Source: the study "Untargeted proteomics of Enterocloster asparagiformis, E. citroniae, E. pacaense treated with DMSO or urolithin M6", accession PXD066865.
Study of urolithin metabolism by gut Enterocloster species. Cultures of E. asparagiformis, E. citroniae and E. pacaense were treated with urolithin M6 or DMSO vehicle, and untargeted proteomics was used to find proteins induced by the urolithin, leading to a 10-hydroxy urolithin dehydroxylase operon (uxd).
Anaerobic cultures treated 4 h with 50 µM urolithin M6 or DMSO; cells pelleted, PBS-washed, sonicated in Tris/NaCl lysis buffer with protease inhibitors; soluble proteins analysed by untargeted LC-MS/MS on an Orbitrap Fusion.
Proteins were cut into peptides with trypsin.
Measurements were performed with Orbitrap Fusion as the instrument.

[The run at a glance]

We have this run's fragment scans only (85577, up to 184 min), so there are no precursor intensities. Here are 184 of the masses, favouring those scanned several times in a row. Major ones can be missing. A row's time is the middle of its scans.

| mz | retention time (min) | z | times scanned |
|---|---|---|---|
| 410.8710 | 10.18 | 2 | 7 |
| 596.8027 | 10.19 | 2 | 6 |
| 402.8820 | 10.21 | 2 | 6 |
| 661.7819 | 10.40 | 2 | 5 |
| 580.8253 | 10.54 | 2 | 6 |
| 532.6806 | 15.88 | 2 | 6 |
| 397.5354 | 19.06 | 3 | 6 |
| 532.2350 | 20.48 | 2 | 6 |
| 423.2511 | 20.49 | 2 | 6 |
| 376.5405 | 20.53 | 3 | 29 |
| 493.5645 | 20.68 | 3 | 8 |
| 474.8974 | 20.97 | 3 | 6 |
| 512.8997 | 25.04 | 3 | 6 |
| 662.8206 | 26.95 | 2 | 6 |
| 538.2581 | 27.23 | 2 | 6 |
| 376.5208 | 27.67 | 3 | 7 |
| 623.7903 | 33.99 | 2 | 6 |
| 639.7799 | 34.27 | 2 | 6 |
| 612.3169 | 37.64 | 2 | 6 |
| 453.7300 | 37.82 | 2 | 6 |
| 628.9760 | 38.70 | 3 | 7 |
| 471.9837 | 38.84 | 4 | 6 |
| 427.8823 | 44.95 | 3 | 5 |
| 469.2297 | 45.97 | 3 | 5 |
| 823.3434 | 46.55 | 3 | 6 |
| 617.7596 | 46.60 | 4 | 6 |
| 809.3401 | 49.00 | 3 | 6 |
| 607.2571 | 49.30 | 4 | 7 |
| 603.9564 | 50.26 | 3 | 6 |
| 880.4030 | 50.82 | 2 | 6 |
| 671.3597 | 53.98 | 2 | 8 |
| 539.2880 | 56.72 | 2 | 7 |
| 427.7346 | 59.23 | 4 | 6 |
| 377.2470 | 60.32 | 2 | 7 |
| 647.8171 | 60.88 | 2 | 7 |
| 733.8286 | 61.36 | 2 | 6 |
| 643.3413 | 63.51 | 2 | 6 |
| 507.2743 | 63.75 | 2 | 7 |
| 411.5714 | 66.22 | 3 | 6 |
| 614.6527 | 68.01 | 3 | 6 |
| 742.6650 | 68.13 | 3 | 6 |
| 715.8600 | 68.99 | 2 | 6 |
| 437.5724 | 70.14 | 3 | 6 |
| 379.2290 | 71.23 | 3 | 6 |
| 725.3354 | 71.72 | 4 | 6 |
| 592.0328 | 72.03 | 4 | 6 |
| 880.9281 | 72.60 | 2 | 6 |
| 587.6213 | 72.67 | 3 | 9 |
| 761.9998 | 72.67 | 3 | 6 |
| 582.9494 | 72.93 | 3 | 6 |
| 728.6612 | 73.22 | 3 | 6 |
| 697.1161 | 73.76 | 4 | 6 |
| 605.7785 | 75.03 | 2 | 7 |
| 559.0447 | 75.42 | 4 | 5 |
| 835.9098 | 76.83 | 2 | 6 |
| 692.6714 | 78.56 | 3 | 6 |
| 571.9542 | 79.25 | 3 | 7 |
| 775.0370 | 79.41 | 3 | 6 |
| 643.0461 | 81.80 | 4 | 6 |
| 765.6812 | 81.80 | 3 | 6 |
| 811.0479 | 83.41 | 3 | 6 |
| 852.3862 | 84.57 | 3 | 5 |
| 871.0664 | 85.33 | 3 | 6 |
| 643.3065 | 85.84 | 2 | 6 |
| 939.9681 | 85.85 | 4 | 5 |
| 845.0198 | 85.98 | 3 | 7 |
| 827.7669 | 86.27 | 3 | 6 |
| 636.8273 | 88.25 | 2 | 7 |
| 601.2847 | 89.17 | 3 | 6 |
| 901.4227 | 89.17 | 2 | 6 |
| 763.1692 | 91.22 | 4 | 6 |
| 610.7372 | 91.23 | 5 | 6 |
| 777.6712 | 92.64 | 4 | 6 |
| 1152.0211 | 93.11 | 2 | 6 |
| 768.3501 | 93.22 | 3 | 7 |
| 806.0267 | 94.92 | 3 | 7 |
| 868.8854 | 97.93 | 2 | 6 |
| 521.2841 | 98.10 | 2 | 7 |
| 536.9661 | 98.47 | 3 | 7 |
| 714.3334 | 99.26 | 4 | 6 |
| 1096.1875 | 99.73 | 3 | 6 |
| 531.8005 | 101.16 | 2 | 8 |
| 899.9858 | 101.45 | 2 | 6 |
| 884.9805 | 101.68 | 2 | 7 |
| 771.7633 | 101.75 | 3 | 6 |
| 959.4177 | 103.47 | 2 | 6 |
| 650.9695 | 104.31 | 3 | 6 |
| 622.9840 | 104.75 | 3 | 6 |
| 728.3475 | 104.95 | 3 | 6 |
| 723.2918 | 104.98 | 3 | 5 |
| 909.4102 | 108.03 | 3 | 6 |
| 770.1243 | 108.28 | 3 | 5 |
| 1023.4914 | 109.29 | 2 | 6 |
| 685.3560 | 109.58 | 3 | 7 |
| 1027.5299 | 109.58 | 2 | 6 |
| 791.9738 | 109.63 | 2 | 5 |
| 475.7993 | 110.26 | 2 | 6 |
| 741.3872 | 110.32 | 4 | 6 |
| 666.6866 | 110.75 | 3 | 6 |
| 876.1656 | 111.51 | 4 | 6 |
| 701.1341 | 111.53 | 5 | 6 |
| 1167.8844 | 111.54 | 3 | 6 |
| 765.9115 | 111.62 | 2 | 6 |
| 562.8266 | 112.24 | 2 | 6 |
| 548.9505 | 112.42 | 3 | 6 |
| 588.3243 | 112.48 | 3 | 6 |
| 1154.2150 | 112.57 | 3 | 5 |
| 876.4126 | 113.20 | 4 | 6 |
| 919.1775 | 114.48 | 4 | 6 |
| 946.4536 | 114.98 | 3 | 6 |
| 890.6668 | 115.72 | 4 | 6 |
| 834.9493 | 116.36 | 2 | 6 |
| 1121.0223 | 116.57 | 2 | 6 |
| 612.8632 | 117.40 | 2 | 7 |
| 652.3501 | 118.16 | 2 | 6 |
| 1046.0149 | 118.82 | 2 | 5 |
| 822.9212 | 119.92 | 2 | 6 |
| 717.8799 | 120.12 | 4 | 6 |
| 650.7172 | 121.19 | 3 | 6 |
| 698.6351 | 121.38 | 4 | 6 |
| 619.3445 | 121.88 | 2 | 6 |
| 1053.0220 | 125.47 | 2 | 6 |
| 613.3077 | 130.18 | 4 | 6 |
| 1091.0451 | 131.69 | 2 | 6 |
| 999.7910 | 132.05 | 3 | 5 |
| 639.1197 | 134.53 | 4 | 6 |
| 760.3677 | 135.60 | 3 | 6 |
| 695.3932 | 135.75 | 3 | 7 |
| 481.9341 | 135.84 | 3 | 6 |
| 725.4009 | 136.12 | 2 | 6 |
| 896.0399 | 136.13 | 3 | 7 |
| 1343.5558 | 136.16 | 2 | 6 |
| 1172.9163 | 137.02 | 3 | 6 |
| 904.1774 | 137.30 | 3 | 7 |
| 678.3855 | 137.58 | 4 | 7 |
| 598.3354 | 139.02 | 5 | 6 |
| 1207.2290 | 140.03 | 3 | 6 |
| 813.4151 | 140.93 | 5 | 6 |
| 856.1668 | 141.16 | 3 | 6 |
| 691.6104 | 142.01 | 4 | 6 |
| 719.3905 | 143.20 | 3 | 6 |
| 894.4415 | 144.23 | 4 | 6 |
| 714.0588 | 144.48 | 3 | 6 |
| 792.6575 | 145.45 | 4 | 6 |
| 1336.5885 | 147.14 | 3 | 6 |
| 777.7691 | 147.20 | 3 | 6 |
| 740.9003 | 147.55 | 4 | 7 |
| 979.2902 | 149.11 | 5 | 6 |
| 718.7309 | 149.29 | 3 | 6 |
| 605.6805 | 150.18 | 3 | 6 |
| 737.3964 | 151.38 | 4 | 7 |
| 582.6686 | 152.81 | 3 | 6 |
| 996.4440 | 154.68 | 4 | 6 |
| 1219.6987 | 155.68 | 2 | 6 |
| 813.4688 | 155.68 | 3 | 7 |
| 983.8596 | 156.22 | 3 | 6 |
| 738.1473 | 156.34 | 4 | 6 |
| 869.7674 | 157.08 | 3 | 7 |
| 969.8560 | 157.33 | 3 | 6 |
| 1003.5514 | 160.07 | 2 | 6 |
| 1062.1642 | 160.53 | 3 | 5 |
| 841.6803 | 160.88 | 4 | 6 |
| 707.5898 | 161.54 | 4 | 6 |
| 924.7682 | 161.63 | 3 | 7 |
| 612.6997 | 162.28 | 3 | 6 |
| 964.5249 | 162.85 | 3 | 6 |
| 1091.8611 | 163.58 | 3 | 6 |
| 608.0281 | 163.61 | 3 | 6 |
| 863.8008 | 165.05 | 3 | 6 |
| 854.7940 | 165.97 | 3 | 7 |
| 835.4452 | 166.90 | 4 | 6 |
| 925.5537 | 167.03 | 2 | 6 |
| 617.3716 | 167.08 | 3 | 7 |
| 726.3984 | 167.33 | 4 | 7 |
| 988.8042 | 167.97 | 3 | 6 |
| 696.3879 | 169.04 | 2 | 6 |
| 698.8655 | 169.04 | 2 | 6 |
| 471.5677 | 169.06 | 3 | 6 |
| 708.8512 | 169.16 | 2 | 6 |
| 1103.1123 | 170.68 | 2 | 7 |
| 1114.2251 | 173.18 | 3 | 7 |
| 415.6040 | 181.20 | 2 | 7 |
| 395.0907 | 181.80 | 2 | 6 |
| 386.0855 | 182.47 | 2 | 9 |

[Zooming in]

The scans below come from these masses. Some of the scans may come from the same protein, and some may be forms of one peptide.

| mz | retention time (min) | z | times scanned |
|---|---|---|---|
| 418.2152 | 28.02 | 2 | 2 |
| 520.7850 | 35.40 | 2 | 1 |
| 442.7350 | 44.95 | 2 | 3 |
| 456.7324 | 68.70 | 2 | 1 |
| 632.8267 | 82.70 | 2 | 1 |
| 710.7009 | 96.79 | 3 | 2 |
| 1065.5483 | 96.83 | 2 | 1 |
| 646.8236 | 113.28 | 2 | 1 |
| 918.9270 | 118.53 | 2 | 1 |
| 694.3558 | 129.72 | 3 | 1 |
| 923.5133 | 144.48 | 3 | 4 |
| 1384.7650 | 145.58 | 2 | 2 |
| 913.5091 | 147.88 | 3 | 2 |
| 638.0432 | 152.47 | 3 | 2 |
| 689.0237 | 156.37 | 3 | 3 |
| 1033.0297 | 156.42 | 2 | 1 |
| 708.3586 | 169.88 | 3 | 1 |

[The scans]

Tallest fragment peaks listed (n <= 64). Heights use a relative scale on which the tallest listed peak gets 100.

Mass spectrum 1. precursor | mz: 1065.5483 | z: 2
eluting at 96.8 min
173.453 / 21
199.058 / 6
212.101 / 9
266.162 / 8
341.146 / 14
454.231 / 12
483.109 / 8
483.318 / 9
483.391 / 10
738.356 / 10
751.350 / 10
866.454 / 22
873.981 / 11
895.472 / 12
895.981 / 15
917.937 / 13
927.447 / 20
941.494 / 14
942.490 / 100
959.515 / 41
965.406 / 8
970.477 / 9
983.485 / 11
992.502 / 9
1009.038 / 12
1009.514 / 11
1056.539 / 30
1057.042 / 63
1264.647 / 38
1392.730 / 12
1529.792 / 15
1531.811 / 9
Peak identities:
1264.65 y(11)
1392.73 y(12)
1529.79 y(13)
895.47 y(15)^2+
212.10 b(2)
341.15 b(3)
454.23 b(4)
738.36 b(6)
866.45 b(7)
992.50 b(17)^2+
927.45 b(16)-NH3^2+
983.49 b(17)-H2O^2+
1056.54 prec-H2O^2+
1057.04 prec-NH3^2+
266.16 internal HK
895.98 y(15)^2+ isotope
Top candidate: NPELFHKGLETIC[+58.0055]QTTIK
Conf.: highly likely

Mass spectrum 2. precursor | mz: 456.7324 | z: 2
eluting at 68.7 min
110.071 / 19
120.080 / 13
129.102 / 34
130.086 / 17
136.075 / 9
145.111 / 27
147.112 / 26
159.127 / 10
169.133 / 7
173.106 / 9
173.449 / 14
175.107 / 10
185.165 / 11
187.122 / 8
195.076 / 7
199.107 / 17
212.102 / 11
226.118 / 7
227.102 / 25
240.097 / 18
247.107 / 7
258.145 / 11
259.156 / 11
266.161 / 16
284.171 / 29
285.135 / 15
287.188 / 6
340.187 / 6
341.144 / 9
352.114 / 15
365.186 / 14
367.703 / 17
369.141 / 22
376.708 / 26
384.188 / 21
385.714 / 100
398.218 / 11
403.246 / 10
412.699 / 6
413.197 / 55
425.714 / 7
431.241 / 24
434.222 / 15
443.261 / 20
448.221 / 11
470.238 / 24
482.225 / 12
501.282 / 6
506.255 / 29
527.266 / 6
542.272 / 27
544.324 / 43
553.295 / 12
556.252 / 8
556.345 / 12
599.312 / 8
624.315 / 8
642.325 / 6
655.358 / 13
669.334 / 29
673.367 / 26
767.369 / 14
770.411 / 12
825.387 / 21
Peak identities:
147.11 y(1)
284.17 y(2)
431.24 y(3)
544.32 y(4)
673.37 y(5)
385.71 y(6)^2+
240.10 b(2)
369.14 b(3)
482.23 b(4)
129.10 y(1)-H2O
130.09 y(1)-NH3
266.16 y(2)-H2O
655.36 y(5)-H2O
376.71 y(6)-H2O^2+
352.11 b(3)-NH3
212.10 a(2)
341.14 a(3)
448.22 prec-NH3^2+
199.11 internal PE-CO
227.10 internal PE
285.14 internal FH
340.19 internal PEL
398.22 internal LFH
624.32 internal PELFH
110.07 imm H
120.08 imm F
Top candidate: (+27.99)-NPELFHK
Conf.: highly likely

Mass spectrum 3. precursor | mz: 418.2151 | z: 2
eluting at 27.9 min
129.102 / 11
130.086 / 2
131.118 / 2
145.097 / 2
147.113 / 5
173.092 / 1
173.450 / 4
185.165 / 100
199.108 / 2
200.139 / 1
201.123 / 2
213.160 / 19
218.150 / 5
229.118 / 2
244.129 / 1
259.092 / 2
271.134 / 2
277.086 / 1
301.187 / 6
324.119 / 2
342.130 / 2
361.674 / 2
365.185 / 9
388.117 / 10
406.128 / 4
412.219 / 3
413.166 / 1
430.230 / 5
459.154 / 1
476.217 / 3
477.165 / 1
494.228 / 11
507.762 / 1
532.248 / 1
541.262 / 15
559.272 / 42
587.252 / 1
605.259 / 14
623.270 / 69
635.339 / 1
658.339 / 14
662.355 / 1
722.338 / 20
Peak identities:
147.11 y(1)
218.15 y(2)
365.19 y(3)
494.23 y(4)
623.27 y(5)
722.34 y(6)
361.67 y(6)^2+
213.16 b(2)
129.10 y(1)-H2O
130.09 y(1)-NH3
200.14 y(2)-H2O
201.12 y(2)-NH3
301.19 y(3)-CH4SO
430.23 y(4)-CH4SO
476.22 y(4)-H2O
559.27 y(5)-CH4SO
605.26 y(5)-H2O
658.34 y(6)-CH4SO
185.17 a(2)
229.12 internal VE
259.09 internal EE
277.09 internal EM(+15.99)
388.12 internal EEM(+15.99)-H2O
406.13 internal EEM(+15.99)
477.17 internal EEM(+15.99)A
Top candidate: LVEEM(+15.99)AK
Conf.: almost certain

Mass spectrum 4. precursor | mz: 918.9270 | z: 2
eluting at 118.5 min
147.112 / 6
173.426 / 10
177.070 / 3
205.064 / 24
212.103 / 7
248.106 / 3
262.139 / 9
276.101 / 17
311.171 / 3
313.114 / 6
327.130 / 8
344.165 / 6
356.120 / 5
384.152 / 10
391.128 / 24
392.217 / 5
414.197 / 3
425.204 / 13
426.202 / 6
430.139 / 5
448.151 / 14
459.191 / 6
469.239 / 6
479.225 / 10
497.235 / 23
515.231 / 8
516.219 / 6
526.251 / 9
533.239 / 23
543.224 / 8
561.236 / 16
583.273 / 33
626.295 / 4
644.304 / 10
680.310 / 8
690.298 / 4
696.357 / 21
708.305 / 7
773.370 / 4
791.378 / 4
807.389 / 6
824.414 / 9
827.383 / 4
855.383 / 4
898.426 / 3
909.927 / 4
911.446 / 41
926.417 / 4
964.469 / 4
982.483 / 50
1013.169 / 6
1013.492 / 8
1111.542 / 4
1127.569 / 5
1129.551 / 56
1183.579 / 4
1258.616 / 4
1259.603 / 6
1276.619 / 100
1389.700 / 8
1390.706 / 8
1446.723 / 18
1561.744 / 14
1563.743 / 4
Peak identities:
147.11 y(1)
262.14 y(2)
425.20 y(3)
526.25 y(4)
583.27 y(5)
696.36 y(6)
824.41 y(7)
911.45 y(8)
982.48 y(9)
1129.55 y(10)
1276.62 y(11)
1389.70 y(12)
1446.72 y(13)
1561.74 y(14)
205.06 b(2)
276.10 b(3)
391.13 b(4)
448.15 b(5)
561.24 b(6)
708.31 b(7)
807.39 y(7)-NH3
964.47 y(9)-H2O
1111.54 y(10)-H2O
1258.62 y(11)-H2O
1259.60 y(11)-NH3
212.10 b(3)-CH4SO
327.13 b(4)-CH4SO
384.15 b(5)-CH4SO
430.14 b(5)-H2O
497.24 b(6)-CH4SO
543.22 b(6)-H2O
644.30 b(7)-CH4SO
690.30 b(7)-H2O
177.07 a(2)
248.11 a(3)
533.24 a(6)
680.31 a(7)
909.93 prec-H2O^2+
1390.71 y(12) isotope
Top candidate: M(+15.99)GADGIFFASQLGTYDK
Conf.: almost certain

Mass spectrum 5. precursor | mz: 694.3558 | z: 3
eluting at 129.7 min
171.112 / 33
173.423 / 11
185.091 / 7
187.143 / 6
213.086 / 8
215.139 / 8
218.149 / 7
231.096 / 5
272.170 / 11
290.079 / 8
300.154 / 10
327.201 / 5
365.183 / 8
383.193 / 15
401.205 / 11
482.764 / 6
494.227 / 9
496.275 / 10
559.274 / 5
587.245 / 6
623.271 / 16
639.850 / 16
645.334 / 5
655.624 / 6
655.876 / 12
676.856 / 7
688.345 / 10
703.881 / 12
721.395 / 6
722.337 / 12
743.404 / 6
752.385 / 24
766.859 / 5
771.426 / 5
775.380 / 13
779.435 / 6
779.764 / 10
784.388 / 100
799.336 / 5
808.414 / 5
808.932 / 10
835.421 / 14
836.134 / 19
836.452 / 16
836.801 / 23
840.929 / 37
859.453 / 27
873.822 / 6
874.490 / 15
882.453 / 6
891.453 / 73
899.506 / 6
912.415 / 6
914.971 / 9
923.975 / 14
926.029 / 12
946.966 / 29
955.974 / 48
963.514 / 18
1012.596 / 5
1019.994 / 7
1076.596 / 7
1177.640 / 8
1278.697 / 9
Compared with scan 3, the neutral mass is about 1245.63 Da heavier. Recurring here: that scan's y(2), y(3), y(4), y(5) and y(6).
Peak identities:
218.15 y(2)
365.18 y(3)
494.23 y(4)
623.27 y(5)
722.34 y(6)
835.42 y(7)
963.51 y(8)
1076.60 y(9)
1177.64 y(10)
1278.70 y(11)
639.85 y(11)^2+
703.88 y(12)^2+
784.39 y(13)^2+
840.93 y(14)^2+
891.45 y(15)^2+
955.97 y(16)^2+
171.11 b(2)
300.15 b(3)
401.21 b(4)
559.27 y(5)-CH4SO
771.43 y(7)-CH4SO
1012.60 y(9)-CH4SO
752.39 y(13)-CH4SO^2+
775.38 y(13)-H2O^2+
808.93 y(14)-CH4SO^2+
859.45 y(15)-CH4SO^2+
882.45 y(15)-H2O^2+
923.98 y(16)-CH4SO^2+
946.97 y(16)-H2O^2+
383.19 b(4)-H2O
496.28 b(5)-H2O
688.35 prec-H2O^3+
187.14 internal TI-CO
213.09 internal ET-H2O
215.14 internal TI
231.10 internal ET
290.08 internal C[+58.0055]Q
Top candidate: GLETIC[+58.0055]QTTIKLVEEM[+15.9949]AK
Conf.: highly likely

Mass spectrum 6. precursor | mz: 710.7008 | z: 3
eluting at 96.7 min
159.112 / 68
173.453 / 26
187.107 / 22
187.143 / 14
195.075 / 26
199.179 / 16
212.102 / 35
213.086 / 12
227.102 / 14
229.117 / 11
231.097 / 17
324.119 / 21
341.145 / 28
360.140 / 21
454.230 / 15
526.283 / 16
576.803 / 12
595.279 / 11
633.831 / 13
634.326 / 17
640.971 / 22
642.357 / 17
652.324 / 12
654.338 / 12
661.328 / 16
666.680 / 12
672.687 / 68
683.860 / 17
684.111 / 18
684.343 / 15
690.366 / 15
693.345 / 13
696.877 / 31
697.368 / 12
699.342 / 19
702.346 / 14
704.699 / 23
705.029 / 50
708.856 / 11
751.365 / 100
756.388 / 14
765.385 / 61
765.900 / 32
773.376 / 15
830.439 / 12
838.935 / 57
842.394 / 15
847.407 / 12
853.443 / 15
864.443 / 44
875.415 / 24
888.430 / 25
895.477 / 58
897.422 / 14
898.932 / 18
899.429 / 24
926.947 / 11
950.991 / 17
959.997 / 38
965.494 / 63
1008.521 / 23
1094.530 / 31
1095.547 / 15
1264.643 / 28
The same neutral mass as scan 1, in a different charge state and at about the same time. Recurring here: scan 1's b(2), b(3), b(4), y(11) and y(15)^2+.
Peak identities:
751.37 y(6)
864.44 y(7)
965.49 y(8)
1094.53 y(9)
1264.64 y(11)
696.88 y(12)^2+
838.94 y(14)^2+
895.48 y(15)^2+
960.00 y(16)^2+
1008.52 y(17)^2+
672.69 y(17)^3+
212.10 b(2)
341.15 b(3)
454.23 b(4)
633.83 b(11)^2+
690.37 b(12)^2+
847.41 y(7)-NH3
756.39 y(13)-H2O^2+
950.99 y(16)-H2O^2+
195.08 b(2)-NH3
324.12 b(3)-NH3
926.95 b(16)-H2O^2+
704.70 prec-H2O^3+
705.03 prec-NH3^3+
213.09 internal ET-H2O
227.10 internal PE
231.10 internal ET
Top candidate: NPELFHKGLETIC[+58.0055]QTTIK
Conf.: highly likely

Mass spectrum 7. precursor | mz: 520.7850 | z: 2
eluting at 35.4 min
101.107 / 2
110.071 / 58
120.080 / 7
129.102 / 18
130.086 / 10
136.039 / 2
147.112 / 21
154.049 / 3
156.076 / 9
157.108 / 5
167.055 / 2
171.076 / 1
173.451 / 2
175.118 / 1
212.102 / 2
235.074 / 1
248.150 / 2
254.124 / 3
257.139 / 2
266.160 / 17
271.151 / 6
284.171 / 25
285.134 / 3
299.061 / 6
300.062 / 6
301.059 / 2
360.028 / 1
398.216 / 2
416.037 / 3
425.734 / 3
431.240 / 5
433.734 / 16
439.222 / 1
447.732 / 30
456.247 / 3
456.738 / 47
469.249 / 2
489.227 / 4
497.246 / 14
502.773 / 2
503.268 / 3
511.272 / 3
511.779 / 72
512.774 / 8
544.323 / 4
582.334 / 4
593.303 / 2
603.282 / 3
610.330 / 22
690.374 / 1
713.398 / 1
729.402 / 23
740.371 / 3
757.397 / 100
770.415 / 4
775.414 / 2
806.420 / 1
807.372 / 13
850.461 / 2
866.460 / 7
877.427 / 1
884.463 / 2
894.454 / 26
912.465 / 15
Compared with scan 2, the neutral mass is about 128.11 Da heavier. Recurring here: scan 2's y(1), y(2), y(3) and y(4). Shifted by that mass: scan 2's b(3) to 497.25 (b(4) here), b(4) to 610.33 (b(5) here).
Peak identities:
147.11 y(1)
284.17 y(2)
431.24 y(3)
544.32 y(4)
770.42 y(6)
884.46 y(7)
271.15 b(2)
497.25 b(4)
610.33 b(5)
757.40 b(6)
894.45 b(7)
447.73 b(7)^2+
129.10 y(1)-H2O
130.09 y(1)-NH3
266.16 y(2)-H2O
254.12 b(2)-NH3
593.30 b(5)-NH3
740.37 b(6)-NH3
877.43 b(7)-NH3
439.22 b(7)-NH3^2+
469.25 a(4)
582.33 a(5)
729.40 a(6)
866.46 a(7)
511.78 prec-H2O^2+
212.10 internal NP
257.14 internal FH-CO
285.13 internal FH
398.22 internal LFH
101.11 imm K
110.07 imm H
120.08 imm F
Top candidate: RNPELFHK
Conf.: almost certain

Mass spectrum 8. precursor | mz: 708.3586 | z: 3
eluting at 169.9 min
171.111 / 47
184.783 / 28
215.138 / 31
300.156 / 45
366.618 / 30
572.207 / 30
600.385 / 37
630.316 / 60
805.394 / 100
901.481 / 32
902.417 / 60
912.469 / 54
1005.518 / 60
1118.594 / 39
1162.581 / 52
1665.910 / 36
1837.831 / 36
Peak identities: none
Top candidate: no reliable match

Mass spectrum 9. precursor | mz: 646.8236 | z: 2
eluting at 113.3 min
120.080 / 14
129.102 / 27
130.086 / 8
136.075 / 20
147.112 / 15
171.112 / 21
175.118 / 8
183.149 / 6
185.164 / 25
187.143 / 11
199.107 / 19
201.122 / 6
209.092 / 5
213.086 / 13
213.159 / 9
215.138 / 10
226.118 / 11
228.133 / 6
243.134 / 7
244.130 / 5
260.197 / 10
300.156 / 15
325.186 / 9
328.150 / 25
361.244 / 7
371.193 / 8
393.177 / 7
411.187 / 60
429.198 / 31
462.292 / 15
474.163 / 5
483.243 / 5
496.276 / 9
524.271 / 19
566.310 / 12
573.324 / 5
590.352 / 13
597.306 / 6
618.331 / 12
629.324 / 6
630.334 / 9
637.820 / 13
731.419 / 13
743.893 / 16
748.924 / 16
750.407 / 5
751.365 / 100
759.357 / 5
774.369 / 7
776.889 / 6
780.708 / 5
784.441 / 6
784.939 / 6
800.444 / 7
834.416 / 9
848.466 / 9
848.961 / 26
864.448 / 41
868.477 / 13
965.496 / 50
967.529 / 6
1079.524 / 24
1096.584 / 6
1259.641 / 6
Peak identities:
147.11 y(1)
260.20 y(2)
361.24 y(3)
462.29 y(4)
590.35 y(5)
751.37 y(6)
864.45 y(7)
965.50 y(8)
199.11 b(2)
328.15 b(3)
429.20 b(4)
129.10 y(1)-H2O
130.09 y(1)-NH3
573.32 y(5)-NH3
411.19 b(4)-H2O
524.27 b(5)-H2O
171.11 a(2)
300.16 a(3)
637.82 prec-H2O^2+
187.14 internal TI-CO
215.14 internal TI
243.13 internal LE
Top candidate: [+27.9949]-GLETIC[+58.0055]QTTIK
Conf.: about even

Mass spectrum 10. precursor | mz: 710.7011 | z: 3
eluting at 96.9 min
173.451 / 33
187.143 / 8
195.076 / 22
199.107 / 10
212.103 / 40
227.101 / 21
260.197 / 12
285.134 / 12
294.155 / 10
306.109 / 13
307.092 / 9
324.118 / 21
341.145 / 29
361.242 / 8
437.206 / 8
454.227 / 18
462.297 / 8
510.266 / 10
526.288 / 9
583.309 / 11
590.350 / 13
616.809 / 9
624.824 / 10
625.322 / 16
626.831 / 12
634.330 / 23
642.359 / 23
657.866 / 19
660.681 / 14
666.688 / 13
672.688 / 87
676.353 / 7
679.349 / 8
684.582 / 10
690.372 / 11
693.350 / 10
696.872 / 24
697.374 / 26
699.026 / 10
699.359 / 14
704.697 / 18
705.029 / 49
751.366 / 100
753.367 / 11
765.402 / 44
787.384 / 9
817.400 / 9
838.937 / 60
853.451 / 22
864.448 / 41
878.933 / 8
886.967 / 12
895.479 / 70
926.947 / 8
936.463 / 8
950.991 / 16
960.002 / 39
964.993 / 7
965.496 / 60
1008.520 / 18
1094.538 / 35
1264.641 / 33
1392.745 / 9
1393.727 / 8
Same neutral mass as scan 1, at another charge and at about the same time. The peaks in common include that scan's b(2), b(3), b(4), y(11), y(12) and y(15)^2+.
Peak identities:
260.20 y(2)
361.24 y(3)
462.30 y(4)
590.35 y(5)
751.37 y(6)
864.45 y(7)
965.50 y(8)
1094.54 y(9)
1264.64 y(11)
1392.75 y(12)
696.87 y(12)^2+
765.40 y(13)^2+
838.94 y(14)^2+
895.48 y(15)^2+
960.00 y(16)^2+
1008.52 y(17)^2+
672.69 y(17)^3+
212.10 b(2)
341.15 b(3)
454.23 b(4)
690.37 b(12)^2+
886.97 y(15)-NH3^2+
950.99 y(16)-H2O^2+
195.08 b(2)-NH3
324.12 b(3)-NH3
437.21 b(4)-NH3
510.27 b(9)-NH3^2+
624.82 b(11)-H2O^2+
926.95 b(16)-H2O^2+
704.70 prec-H2O^3+
705.03 prec-NH3^3+
199.11 internal PE-CO
227.10 internal PE
285.13 internal FH
697.37 y(12)^2+ isotope
Top candidate: NPELFHKGLETIC[+58.0055]QTTIK
Conf.: highly likely

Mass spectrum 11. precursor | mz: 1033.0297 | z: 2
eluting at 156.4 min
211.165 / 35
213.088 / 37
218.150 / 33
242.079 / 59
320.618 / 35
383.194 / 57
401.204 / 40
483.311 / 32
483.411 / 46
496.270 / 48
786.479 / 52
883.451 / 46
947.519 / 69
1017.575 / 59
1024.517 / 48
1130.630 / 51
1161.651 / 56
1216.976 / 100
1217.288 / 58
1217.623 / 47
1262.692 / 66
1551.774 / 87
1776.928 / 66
Against scan 5, this peptide measures about 16.00 Da lighter. Recurring here: that scan's b(4) and y(2). Moved by the same mass, divided by the ion's charge: scan 5's y(8) to 947.52, y(10) to 1161.65, y(11) to 1262.69, y(15)^2+ to 883.45.
Peak identities:
218.15 y(2)
947.52 y(8)
1161.65 y(10)
1262.69 y(11)
1551.77 y(13)
883.45 y(15)^2+
401.20 b(4)
383.19 b(4)-H2O
496.27 b(5)-H2O
1024.52 prec-NH3^2+
Top candidate: GLETIC[+58.0055]QTTIKLVEEMAK
Conf.: highly likely

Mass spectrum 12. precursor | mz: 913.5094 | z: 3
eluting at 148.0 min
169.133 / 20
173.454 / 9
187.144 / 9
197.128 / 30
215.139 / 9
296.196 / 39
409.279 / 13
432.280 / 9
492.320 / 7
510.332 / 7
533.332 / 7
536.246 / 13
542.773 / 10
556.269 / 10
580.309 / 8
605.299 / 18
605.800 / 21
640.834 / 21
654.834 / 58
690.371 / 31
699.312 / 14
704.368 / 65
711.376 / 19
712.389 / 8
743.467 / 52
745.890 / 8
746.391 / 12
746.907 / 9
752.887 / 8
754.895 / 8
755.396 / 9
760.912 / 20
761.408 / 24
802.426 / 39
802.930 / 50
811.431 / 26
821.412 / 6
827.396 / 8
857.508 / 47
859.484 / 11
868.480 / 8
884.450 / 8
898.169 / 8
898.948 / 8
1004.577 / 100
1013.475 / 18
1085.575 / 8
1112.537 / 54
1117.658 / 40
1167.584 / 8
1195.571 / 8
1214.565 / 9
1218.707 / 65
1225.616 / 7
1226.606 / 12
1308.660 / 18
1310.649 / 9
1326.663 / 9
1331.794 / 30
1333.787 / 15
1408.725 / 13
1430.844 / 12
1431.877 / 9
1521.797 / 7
Peak identities:
432.28 y(4)
533.33 y(5)
743.47 y(7)
857.51 y(8)
1004.58 y(9)
1117.66 y(10)
1218.71 y(11)
1331.79 y(12)
1430.84 y(13)
536.25 b(5)
699.31 b(6)
827.40 b(7)
1013.48 b(9)
1112.54 b(10)
605.30 b(11)^2+
1308.66 b(12)
654.83 b(12)^2+
704.37 b(13)^2+
760.91 b(14)^2+
811.43 b(15)^2+
802.43 b(15)-H2O^2+
802.93 b(15)-NH3^2+
169.13 internal VP-CO
187.14 internal IT-CO
197.13 internal VP
215.14 internal IT
296.20 internal VPV
409.28 internal PVVI
510.33 internal PVVIT
605.80 b(11)^2+ isotope
761.41 b(14)^2+ isotope
Top candidate: (+27.99)-GVVDHYKGEVPVVITIFNPLTTAIK
Conf.: about even

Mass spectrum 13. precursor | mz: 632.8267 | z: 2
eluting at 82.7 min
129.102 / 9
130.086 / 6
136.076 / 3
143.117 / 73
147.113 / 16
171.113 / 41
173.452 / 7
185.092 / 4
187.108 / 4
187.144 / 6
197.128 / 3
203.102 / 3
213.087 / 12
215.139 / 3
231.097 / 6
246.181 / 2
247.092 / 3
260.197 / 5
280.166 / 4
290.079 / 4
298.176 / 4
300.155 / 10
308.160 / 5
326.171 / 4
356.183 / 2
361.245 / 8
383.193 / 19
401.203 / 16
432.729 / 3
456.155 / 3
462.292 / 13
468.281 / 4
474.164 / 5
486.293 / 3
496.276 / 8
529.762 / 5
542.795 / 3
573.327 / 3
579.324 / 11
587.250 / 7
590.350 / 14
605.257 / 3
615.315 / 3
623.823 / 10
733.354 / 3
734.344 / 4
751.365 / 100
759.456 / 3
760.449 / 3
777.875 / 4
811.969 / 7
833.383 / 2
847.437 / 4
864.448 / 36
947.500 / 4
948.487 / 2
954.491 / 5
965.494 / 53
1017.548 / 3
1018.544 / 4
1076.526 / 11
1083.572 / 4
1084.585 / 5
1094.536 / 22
Relative to scan 11, the neutral mass is about 800.41 Da lighter. Shared peaks include scan 11's b(4). Moved by the same mass: that scan's y(8) to 147.11 (y(1) here), y(10) to 361.25 (y(3) here), y(11) to 462.29 (y(4) here), y(13) to 751.37 (y(6) here).
Peak identities:
147.11 y(1)
260.20 y(2)
361.25 y(3)
462.29 y(4)
590.35 y(5)
751.37 y(6)
864.45 y(7)
432.73 y(7)^2+
965.49 y(8)
1094.54 y(9)
171.11 b(2)
300.16 b(3)
401.20 b(4)
129.10 y(1)-H2O
130.09 y(1)-NH3
573.33 y(5)-NH3
733.35 y(6)-H2O
734.34 y(6)-NH3
1076.53 y(9)-H2O
383.19 b(4)-H2O
496.28 b(5)-H2O
143.12 a(2)
623.82 prec-H2O^2+
185.09 internal TT-H2O
187.14 internal TI-CO
197.13 internal TI-H2O
203.10 internal TT
213.09 internal ET-H2O
215.14 internal TI
231.10 internal ET
290.08 internal C[+58.0055]Q
Top candidate: GLETIC[+58.0055]QTTIK
Conf.: highly likely

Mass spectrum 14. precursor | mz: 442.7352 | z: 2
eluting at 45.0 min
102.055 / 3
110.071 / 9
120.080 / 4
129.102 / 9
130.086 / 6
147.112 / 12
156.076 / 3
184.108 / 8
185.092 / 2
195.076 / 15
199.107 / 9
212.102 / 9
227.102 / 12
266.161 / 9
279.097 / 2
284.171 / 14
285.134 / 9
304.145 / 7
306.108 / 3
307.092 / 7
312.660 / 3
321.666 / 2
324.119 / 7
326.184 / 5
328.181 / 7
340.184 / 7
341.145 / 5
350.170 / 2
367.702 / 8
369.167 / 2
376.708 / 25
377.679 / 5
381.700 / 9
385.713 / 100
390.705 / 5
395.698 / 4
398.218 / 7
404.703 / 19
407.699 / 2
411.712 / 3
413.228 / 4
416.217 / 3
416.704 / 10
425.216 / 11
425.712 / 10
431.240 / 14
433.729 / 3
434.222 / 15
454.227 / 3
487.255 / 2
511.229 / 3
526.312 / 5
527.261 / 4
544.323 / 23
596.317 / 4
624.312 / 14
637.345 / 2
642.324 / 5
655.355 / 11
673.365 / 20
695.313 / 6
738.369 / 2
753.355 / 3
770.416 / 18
Against scan 2, the neutral mass is about 27.99 Da lighter. The peaks in common include that scan's y(1), y(2), y(3), y(4), y(5) and y(6)^2+. Moved by the same mass: that scan's b(2) to 212.10, b(3) to 341.15, b(4) to 454.23.
Peak identities:
147.11 y(1)
284.17 y(2)
431.24 y(3)
544.32 y(4)
673.37 y(5)
770.42 y(6)
385.71 y(6)^2+
212.10 b(2)
341.15 b(3)
454.23 b(4)
129.10 y(1)-H2O
130.09 y(1)-NH3
266.16 y(2)-H2O
413.23 y(3)-H2O
526.31 y(4)-H2O
655.36 y(5)-H2O
328.18 y(5)-H2O^2+
376.71 y(6)-H2O^2+
195.08 b(2)-NH3
324.12 b(3)-NH3
184.11 a(2)
433.73 prec-H2O^2+
434.22 prec-NH3^2+
199.11 internal PE-CO
227.10 internal PE
285.13 internal FH
340.18 internal PEL
398.22 internal LFH
487.26 internal PELF
527.26 internal ELFH
624.31 internal PELFH
102.06 imm E
110.07 imm H
120.08 imm F
Top candidate: NPELFHK
Conf.: almost certain

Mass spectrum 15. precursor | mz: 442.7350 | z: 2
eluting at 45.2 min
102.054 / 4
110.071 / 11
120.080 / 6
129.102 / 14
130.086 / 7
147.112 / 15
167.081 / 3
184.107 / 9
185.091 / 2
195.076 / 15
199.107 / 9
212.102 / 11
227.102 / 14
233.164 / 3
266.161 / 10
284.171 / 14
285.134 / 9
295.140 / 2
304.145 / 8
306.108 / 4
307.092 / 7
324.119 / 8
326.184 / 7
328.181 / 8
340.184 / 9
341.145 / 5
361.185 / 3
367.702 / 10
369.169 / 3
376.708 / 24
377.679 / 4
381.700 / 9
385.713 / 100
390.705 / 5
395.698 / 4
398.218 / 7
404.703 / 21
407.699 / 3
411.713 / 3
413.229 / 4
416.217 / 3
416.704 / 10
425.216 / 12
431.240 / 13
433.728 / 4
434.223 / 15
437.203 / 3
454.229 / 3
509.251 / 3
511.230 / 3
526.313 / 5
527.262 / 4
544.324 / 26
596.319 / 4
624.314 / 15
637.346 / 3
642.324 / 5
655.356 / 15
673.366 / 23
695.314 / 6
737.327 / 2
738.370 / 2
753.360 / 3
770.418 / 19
Same precursor as scan 14 and at about the same time. The peaks in common include that scan's b(4), y(1), y(2), y(3), y(4), y(5), y(6) and y(6)^2+.
Peak identities:
147.11 y(1)
284.17 y(2)
431.24 y(3)
544.32 y(4)
673.37 y(5)
770.42 y(6)
385.71 y(6)^2+
212.10 b(2)
341.15 b(3)
454.23 b(4)
129.10 y(1)-H2O
130.09 y(1)-NH3
266.16 y(2)-H2O
413.23 y(3)-H2O
526.31 y(4)-H2O
655.36 y(5)-H2O
328.18 y(5)-H2O^2+
376.71 y(6)-H2O^2+
195.08 b(2)-NH3
324.12 b(3)-NH3
437.20 b(4)-NH3
184.11 a(2)
433.73 prec-H2O^2+
434.22 prec-NH3^2+
199.11 internal PE-CO
227.10 internal PE
285.13 internal FH
340.18 internal PEL
398.22 internal LFH
527.26 internal ELFH
624.31 internal PELFH
102.05 imm E
110.07 imm H
120.08 imm F
Top candidate: NPELFHK
Conf.: almost certain

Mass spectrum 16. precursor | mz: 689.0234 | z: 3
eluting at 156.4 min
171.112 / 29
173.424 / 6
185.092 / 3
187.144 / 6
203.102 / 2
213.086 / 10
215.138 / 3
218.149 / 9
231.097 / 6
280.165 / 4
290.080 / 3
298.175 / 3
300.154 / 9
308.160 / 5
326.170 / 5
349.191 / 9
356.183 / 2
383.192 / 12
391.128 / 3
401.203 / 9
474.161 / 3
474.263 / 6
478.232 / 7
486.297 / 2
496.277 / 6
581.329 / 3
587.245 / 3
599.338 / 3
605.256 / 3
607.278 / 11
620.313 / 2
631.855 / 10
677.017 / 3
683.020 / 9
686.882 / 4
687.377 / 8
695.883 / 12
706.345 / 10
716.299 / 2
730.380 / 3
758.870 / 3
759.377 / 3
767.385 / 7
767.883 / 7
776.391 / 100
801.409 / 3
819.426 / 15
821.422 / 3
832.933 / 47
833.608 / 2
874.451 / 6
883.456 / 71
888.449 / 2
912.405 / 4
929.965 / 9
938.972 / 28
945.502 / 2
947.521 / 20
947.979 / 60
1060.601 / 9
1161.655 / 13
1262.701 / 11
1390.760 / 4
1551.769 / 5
The same neutral mass as scan 11, in a different charge state and at about the same time. Recurring here: scan 11's b(4), y(2), y(8), y(10), y(11), y(13) and y(15)^2+.
Peak identities:
218.15 y(2)
349.19 y(3)
478.23 y(4)
607.28 y(5)
706.35 y(6)
819.43 y(7)
947.52 y(8)
474.26 y(8)^2+
1060.60 y(9)
1161.66 y(10)
581.33 y(10)^2+
1262.70 y(11)
631.86 y(11)^2+
1390.76 y(12)
695.88 y(12)^2+
1551.77 y(13)
776.39 y(13)^2+
832.93 y(14)^2+
883.46 y(15)^2+
947.98 y(16)^2+
171.11 b(2)
300.15 b(3)
401.20 b(4)
801.41 y(7)-H2O
686.88 y(12)-H2O^2+
687.38 y(12)-NH3^2+
767.39 y(13)-H2O^2+
767.88 y(13)-NH3^2+
874.45 y(15)-H2O^2+
938.97 y(16)-H2O^2+
383.19 b(4)-H2O
496.28 b(5)-H2O
683.02 prec-H2O^3+
185.09 internal TT-H2O
187.14 internal TI-CO
203.10 internal TT
213.09 internal ET-H2O
215.14 internal TI
231.10 internal ET
290.08 internal C[+58.0055]Q
391.13 internal C[+58.0055]QT
Top candidate: GLETIC[+58.0055]QTTIKLVEEMAK
Conf.: highly likely

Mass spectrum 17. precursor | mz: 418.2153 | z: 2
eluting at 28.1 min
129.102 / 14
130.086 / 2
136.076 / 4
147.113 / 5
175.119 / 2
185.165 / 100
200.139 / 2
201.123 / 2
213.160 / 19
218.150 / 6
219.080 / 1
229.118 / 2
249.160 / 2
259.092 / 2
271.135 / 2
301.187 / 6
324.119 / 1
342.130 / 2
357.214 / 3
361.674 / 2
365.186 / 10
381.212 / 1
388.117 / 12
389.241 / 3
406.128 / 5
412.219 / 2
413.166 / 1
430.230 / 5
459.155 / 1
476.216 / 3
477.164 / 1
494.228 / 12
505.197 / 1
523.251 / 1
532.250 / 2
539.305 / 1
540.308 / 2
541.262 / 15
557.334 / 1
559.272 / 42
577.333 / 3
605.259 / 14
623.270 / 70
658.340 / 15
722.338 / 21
Same precursor as scan 3 and at about the same time. The peaks in common include scan 3's b(2), y(1), y(2), y(3), y(4), y(5), y(6) and y(6)^2+.
Peak identities:
147.11 y(1)
218.15 y(2)
365.19 y(3)
494.23 y(4)
623.27 y(5)
722.34 y(6)
361.67 y(6)^2+
213.16 b(2)
129.10 y(1)-H2O
130.09 y(1)-NH3
200.14 y(2)-H2O
201.12 y(2)-NH3
301.19 y(3)-CH4SO
430.23 y(4)-CH4SO
476.22 y(4)-H2O
559.27 y(5)-CH4SO
605.26 y(5)-H2O
658.34 y(6)-CH4SO
185.17 a(2)
219.08 internal M(+15.99)A
229.12 internal VE
259.09 internal EE
388.12 internal EEM(+15.99)-H2O
406.13 internal EEM(+15.99)
477.16 internal EEM(+15.99)A
505.20 internal VEEM(+15.99)
Top candidate: LVEEM(+15.99)AK
Conf.: almost certain

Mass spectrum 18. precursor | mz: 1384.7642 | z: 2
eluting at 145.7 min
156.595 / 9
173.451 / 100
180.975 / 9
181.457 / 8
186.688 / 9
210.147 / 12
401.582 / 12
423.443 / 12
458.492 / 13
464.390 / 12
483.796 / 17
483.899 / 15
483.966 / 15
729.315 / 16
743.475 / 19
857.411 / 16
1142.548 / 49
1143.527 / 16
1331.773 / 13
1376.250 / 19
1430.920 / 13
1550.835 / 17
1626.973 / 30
Peak identities: none
Top candidate: no peptide assigned

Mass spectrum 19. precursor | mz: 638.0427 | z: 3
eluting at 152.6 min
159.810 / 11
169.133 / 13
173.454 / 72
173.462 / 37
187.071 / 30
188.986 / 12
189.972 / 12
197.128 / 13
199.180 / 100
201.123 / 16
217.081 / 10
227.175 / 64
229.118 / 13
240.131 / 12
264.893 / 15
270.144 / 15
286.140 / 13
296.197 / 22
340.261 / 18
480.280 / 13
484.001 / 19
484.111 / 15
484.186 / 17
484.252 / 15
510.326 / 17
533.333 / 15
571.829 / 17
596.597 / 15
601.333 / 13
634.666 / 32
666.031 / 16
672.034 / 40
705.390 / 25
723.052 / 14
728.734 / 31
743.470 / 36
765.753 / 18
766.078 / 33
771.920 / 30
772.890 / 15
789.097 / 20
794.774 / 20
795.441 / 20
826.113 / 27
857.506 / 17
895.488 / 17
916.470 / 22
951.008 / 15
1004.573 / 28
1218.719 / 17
Peak identities:
533.33 y(5)
743.47 y(7)
857.51 y(8)
1004.57 y(9)
1218.72 y(11)
187.07 b(2)
286.14 b(3)
Top candidate: GEVPVVITIFNPLTTAIK
Conf.: highly likely

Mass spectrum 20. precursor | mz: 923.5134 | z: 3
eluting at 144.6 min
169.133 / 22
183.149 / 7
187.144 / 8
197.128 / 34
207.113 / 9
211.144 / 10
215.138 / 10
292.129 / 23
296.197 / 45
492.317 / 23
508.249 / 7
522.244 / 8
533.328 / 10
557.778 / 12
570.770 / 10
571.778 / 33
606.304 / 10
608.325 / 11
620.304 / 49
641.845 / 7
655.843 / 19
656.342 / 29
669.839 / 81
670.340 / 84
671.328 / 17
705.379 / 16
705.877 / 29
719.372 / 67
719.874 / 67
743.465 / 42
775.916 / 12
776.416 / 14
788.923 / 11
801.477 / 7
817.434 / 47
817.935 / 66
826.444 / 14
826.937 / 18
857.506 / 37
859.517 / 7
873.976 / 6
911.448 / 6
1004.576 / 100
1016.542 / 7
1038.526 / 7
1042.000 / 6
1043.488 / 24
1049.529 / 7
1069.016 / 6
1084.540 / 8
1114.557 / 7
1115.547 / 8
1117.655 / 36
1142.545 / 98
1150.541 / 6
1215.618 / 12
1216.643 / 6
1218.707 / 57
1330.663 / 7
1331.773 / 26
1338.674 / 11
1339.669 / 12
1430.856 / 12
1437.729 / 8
Relative to scan 19, the neutral mass is about 856.41 Da heavier. Recurring here: that scan's y(5), y(7), y(8), y(9) and y(11). Moved by the same mass: that scan's b(2) to 1043.49 (b(9) here), b(3) to 1142.55 (b(10) here).
Peak identities:
533.33 y(5)
743.47 y(7)
857.51 y(8)
1004.58 y(9)
1117.66 y(10)
1218.71 y(11)
1331.77 y(12)
1430.86 y(13)
508.25 b(5)
1043.49 b(9)
522.24 b(9)^2+
1142.55 b(10)
571.78 b(10)^2+
620.30 b(11)^2+
1338.67 b(12)
669.84 b(12)^2+
1437.73 b(13)
719.37 b(13)^2+
775.92 b(14)^2+
826.44 b(15)^2+
817.43 b(15)-H2O^2+
817.94 b(15)-NH3^2+
873.98 b(16)-H2O^2+
1114.56 a(10)
169.13 internal VP-CO
183.15 internal PL-CO
187.14 internal IT-CO
197.13 internal VP
211.14 internal PL
215.14 internal IT
296.20 internal VPV
670.34 b(12)^2+ isotope
719.87 b(13)^2+ isotope
776.42 b(14)^2+ isotope
1339.67 b(12) isotope
Top candidate: GVVDHYK(+58.01)GEVPVVITIFNPLTTAIK
Conf.: more likely than not

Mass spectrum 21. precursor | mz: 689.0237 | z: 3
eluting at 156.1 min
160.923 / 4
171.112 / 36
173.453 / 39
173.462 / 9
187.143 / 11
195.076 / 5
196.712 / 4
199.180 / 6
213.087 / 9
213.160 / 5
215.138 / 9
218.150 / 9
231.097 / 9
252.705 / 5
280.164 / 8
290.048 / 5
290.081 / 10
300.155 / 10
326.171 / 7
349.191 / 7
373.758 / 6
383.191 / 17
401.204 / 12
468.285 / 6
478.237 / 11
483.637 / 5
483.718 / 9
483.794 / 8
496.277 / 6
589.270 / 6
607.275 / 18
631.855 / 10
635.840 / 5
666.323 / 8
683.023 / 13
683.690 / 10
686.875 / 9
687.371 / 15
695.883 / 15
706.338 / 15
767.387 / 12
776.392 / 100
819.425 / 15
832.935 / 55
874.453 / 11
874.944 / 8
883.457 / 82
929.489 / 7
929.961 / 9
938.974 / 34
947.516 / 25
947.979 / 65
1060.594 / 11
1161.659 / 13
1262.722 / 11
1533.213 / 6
The same precursor as scan 16 and at about the same time. Shared peaks include that scan's y(10), y(11), y(11)^2+, y(12)^2+, y(13)^2+, y(14)^2+, y(15)^2+ and y(16)^2+.
Peak identities:
218.15 y(2)
349.19 y(3)
478.24 y(4)
607.28 y(5)
706.34 y(6)
819.43 y(7)
947.52 y(8)
1060.59 y(9)
1161.66 y(10)
1262.72 y(11)
631.86 y(11)^2+
695.88 y(12)^2+
776.39 y(13)^2+
832.94 y(14)^2+
883.46 y(15)^2+
947.98 y(16)^2+
171.11 b(2)
300.16 b(3)
401.20 b(4)
589.27 y(5)-H2O
686.88 y(12)-H2O^2+
687.37 y(12)-NH3^2+
767.39 y(13)-H2O^2+
874.45 y(15)-H2O^2+
874.94 y(15)-NH3^2+
938.97 y(16)-H2O^2+
383.19 b(4)-H2O
496.28 b(5)-H2O
683.02 prec-H2O^3+
187.14 internal TI-CO
213.09 internal ET-H2O
213.16 internal LV
215.14 internal TI
231.10 internal ET
290.08 internal C[+58.0055]Q
Top candidate: GLETIC[+58.0055]QTTIKLVEEMAK
Conf.: highly likely

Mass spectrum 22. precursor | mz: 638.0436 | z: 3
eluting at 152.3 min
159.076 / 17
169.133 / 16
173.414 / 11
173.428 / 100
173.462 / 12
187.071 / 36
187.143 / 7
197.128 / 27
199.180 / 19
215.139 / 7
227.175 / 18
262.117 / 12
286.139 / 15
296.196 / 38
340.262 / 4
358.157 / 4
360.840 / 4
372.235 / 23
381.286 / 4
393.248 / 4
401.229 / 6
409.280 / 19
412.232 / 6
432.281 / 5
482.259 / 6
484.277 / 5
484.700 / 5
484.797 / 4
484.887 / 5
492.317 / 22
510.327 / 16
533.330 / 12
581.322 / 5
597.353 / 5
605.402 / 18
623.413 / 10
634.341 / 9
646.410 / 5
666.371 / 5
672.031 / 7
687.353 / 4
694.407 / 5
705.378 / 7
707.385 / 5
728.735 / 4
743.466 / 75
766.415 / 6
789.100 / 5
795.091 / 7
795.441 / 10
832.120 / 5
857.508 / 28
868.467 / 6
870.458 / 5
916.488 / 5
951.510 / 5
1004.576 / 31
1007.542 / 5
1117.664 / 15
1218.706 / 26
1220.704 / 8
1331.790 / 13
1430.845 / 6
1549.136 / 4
Same precursor as scan 19 and at about the same time. The peaks in common include that scan's b(2), b(3), y(5), y(7), y(8), y(9) and y(11).
Peak identities:
432.28 y(4)
533.33 y(5)
646.41 y(6)
743.47 y(7)
372.24 y(7)^2+
857.51 y(8)
1004.58 y(9)
1117.66 y(10)
1218.71 y(11)
1331.79 y(12)
1430.85 y(13)
187.07 b(2)
286.14 b(3)
482.26 b(5)
581.32 b(6)
694.41 b(7)
159.08 a(2)
296.20 internal VPV
409.28 internal PVVI
484.28 internal PLTTA
510.33 internal PVVIT
623.41 internal PVVITI
Top candidate: GEVPVVITIFNPLTTAIK
Conf.: almost certain

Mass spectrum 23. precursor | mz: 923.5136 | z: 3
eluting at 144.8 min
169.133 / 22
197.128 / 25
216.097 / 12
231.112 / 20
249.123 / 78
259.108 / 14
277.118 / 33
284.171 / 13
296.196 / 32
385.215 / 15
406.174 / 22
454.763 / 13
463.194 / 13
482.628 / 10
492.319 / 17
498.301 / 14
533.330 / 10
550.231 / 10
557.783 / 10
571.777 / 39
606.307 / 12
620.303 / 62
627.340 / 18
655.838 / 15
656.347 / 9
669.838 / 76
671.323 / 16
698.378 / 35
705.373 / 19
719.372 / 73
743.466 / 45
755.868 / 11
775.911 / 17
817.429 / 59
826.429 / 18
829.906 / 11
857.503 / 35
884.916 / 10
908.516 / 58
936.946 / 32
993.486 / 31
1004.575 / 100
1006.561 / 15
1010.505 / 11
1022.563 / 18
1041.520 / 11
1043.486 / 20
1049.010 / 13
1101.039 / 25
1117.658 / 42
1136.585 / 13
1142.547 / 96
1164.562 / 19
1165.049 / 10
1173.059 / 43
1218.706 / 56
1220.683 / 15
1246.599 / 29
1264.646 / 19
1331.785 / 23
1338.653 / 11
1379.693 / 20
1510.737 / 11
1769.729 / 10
Relative to scan 22, this peptide measures about 856.41 Da heavier. The peaks in common include scan 22's y(5), y(7), y(8), y(9), y(10), y(11) and y(12). Moved by the same mass: that scan's b(2) to 1043.49 (b(9) here), b(3) to 1142.55 (b(10) here), b(5) to 1338.65 (b(12) here).
Peak identities:
533.33 y(5)
743.47 y(7)
857.50 y(8)
1004.58 y(9)
1117.66 y(10)
1218.71 y(11)
1331.79 y(12)
1043.49 b(9)
1142.55 b(10)
571.78 b(10)^2+
620.30 b(11)^2+
1338.65 b(12)
669.84 b(12)^2+
719.37 b(13)^2+
775.91 b(14)^2+
826.43 b(15)^2+
817.43 b(15)-H2O^2+
169.13 internal VP-CO
197.13 internal VP
296.20 internal VPV
Top candidate: GVVDHYK(+58.01)GEVPVVITIFNPLTTAIK
Conf.: more likely than not

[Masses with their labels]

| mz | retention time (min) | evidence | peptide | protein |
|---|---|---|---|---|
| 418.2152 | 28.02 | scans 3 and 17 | LVEEM(+15.99)AK | Uroporphyrinogen decarboxylase (A0A3E2VSA2) |
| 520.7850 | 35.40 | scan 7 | RNPELFHK | Uroporphyrinogen decarboxylase (A0A3E2VSA2) |
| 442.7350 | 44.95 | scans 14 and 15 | NPELFHK | Uroporphyrinogen decarboxylase (A0A3E2VSA2) |
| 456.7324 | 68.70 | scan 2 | (+27.99)-NPELFHK | Uroporphyrinogen decarboxylase (A0A3E2VSA2) |
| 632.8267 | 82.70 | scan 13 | GLETIC[+58.0055]QTTIK | Uroporphyrinogen decarboxylase (A0A3E2VSA2) |
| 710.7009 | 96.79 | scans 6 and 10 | NPELFHKGLETIC[+58.0055]QTTIK | Uroporphyrinogen decarboxylase (A0A3E2VSA2) |
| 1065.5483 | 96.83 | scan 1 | NPELFHKGLETIC[+58.0055]QTTIK | Uroporphyrinogen decarboxylase (A0A3E2VSA2) |
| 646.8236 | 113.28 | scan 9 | [+27.9949]-GLETIC[+58.0055]QTTIK (only a guess) | Uroporphyrinogen decarboxylase (A0A3E2VSA2), if the peptide is right |
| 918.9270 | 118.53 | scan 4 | M(+15.99)GADGIFFASQLGTYDK | Uroporphyrinogen decarboxylase (A0A3E2VSA2) |
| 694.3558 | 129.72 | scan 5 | GLETIC[+58.0055]QTTIKLVEEM[+15.9949]AK | Uroporphyrinogen decarboxylase (A0A3E2VSA2) |
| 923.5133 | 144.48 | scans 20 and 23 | GVVDHYK(+58.01)GEVPVVITIFNPLTTAIK (uncertain) | Uroporphyrinogen decarboxylase (A0A3E2VSA2), if the peptide is right |
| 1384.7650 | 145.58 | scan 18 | no label | - |
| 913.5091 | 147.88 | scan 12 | (+27.99)-GVVDHYKGEVPVVITIFNPLTTAIK (uncertain) | Uroporphyrinogen decarboxylase (A0A3E2VSA2), if the peptide is right |
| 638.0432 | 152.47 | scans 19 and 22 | GEVPVVITIFNPLTTAIK | Uroporphyrinogen decarboxylase (A0A3E2VSA2) |
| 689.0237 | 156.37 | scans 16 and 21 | GLETIC[+58.0055]QTTIKLVEEMAK | Uroporphyrinogen decarboxylase (A0A3E2VSA2) |
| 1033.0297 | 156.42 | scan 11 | GLETIC[+58.0055]QTTIKLVEEMAK | Uroporphyrinogen decarboxylase (A0A3E2VSA2) |
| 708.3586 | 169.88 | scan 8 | no label | - |

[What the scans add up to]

- Scans 1, 2, 3, 4, 5, 6, 7, 10, 11, 13, 14, 15, 16, 17, 19, 21 and 22: 8 peptides of Uroporphyrinogen decarboxylase (ABID13_002836, A0A3E2VSA2, Enterocloster citroniae). These scans cover residues 129-146 and 158-200 of its 332 residues. Scans 9, 12, 20 and 23 may belong here too.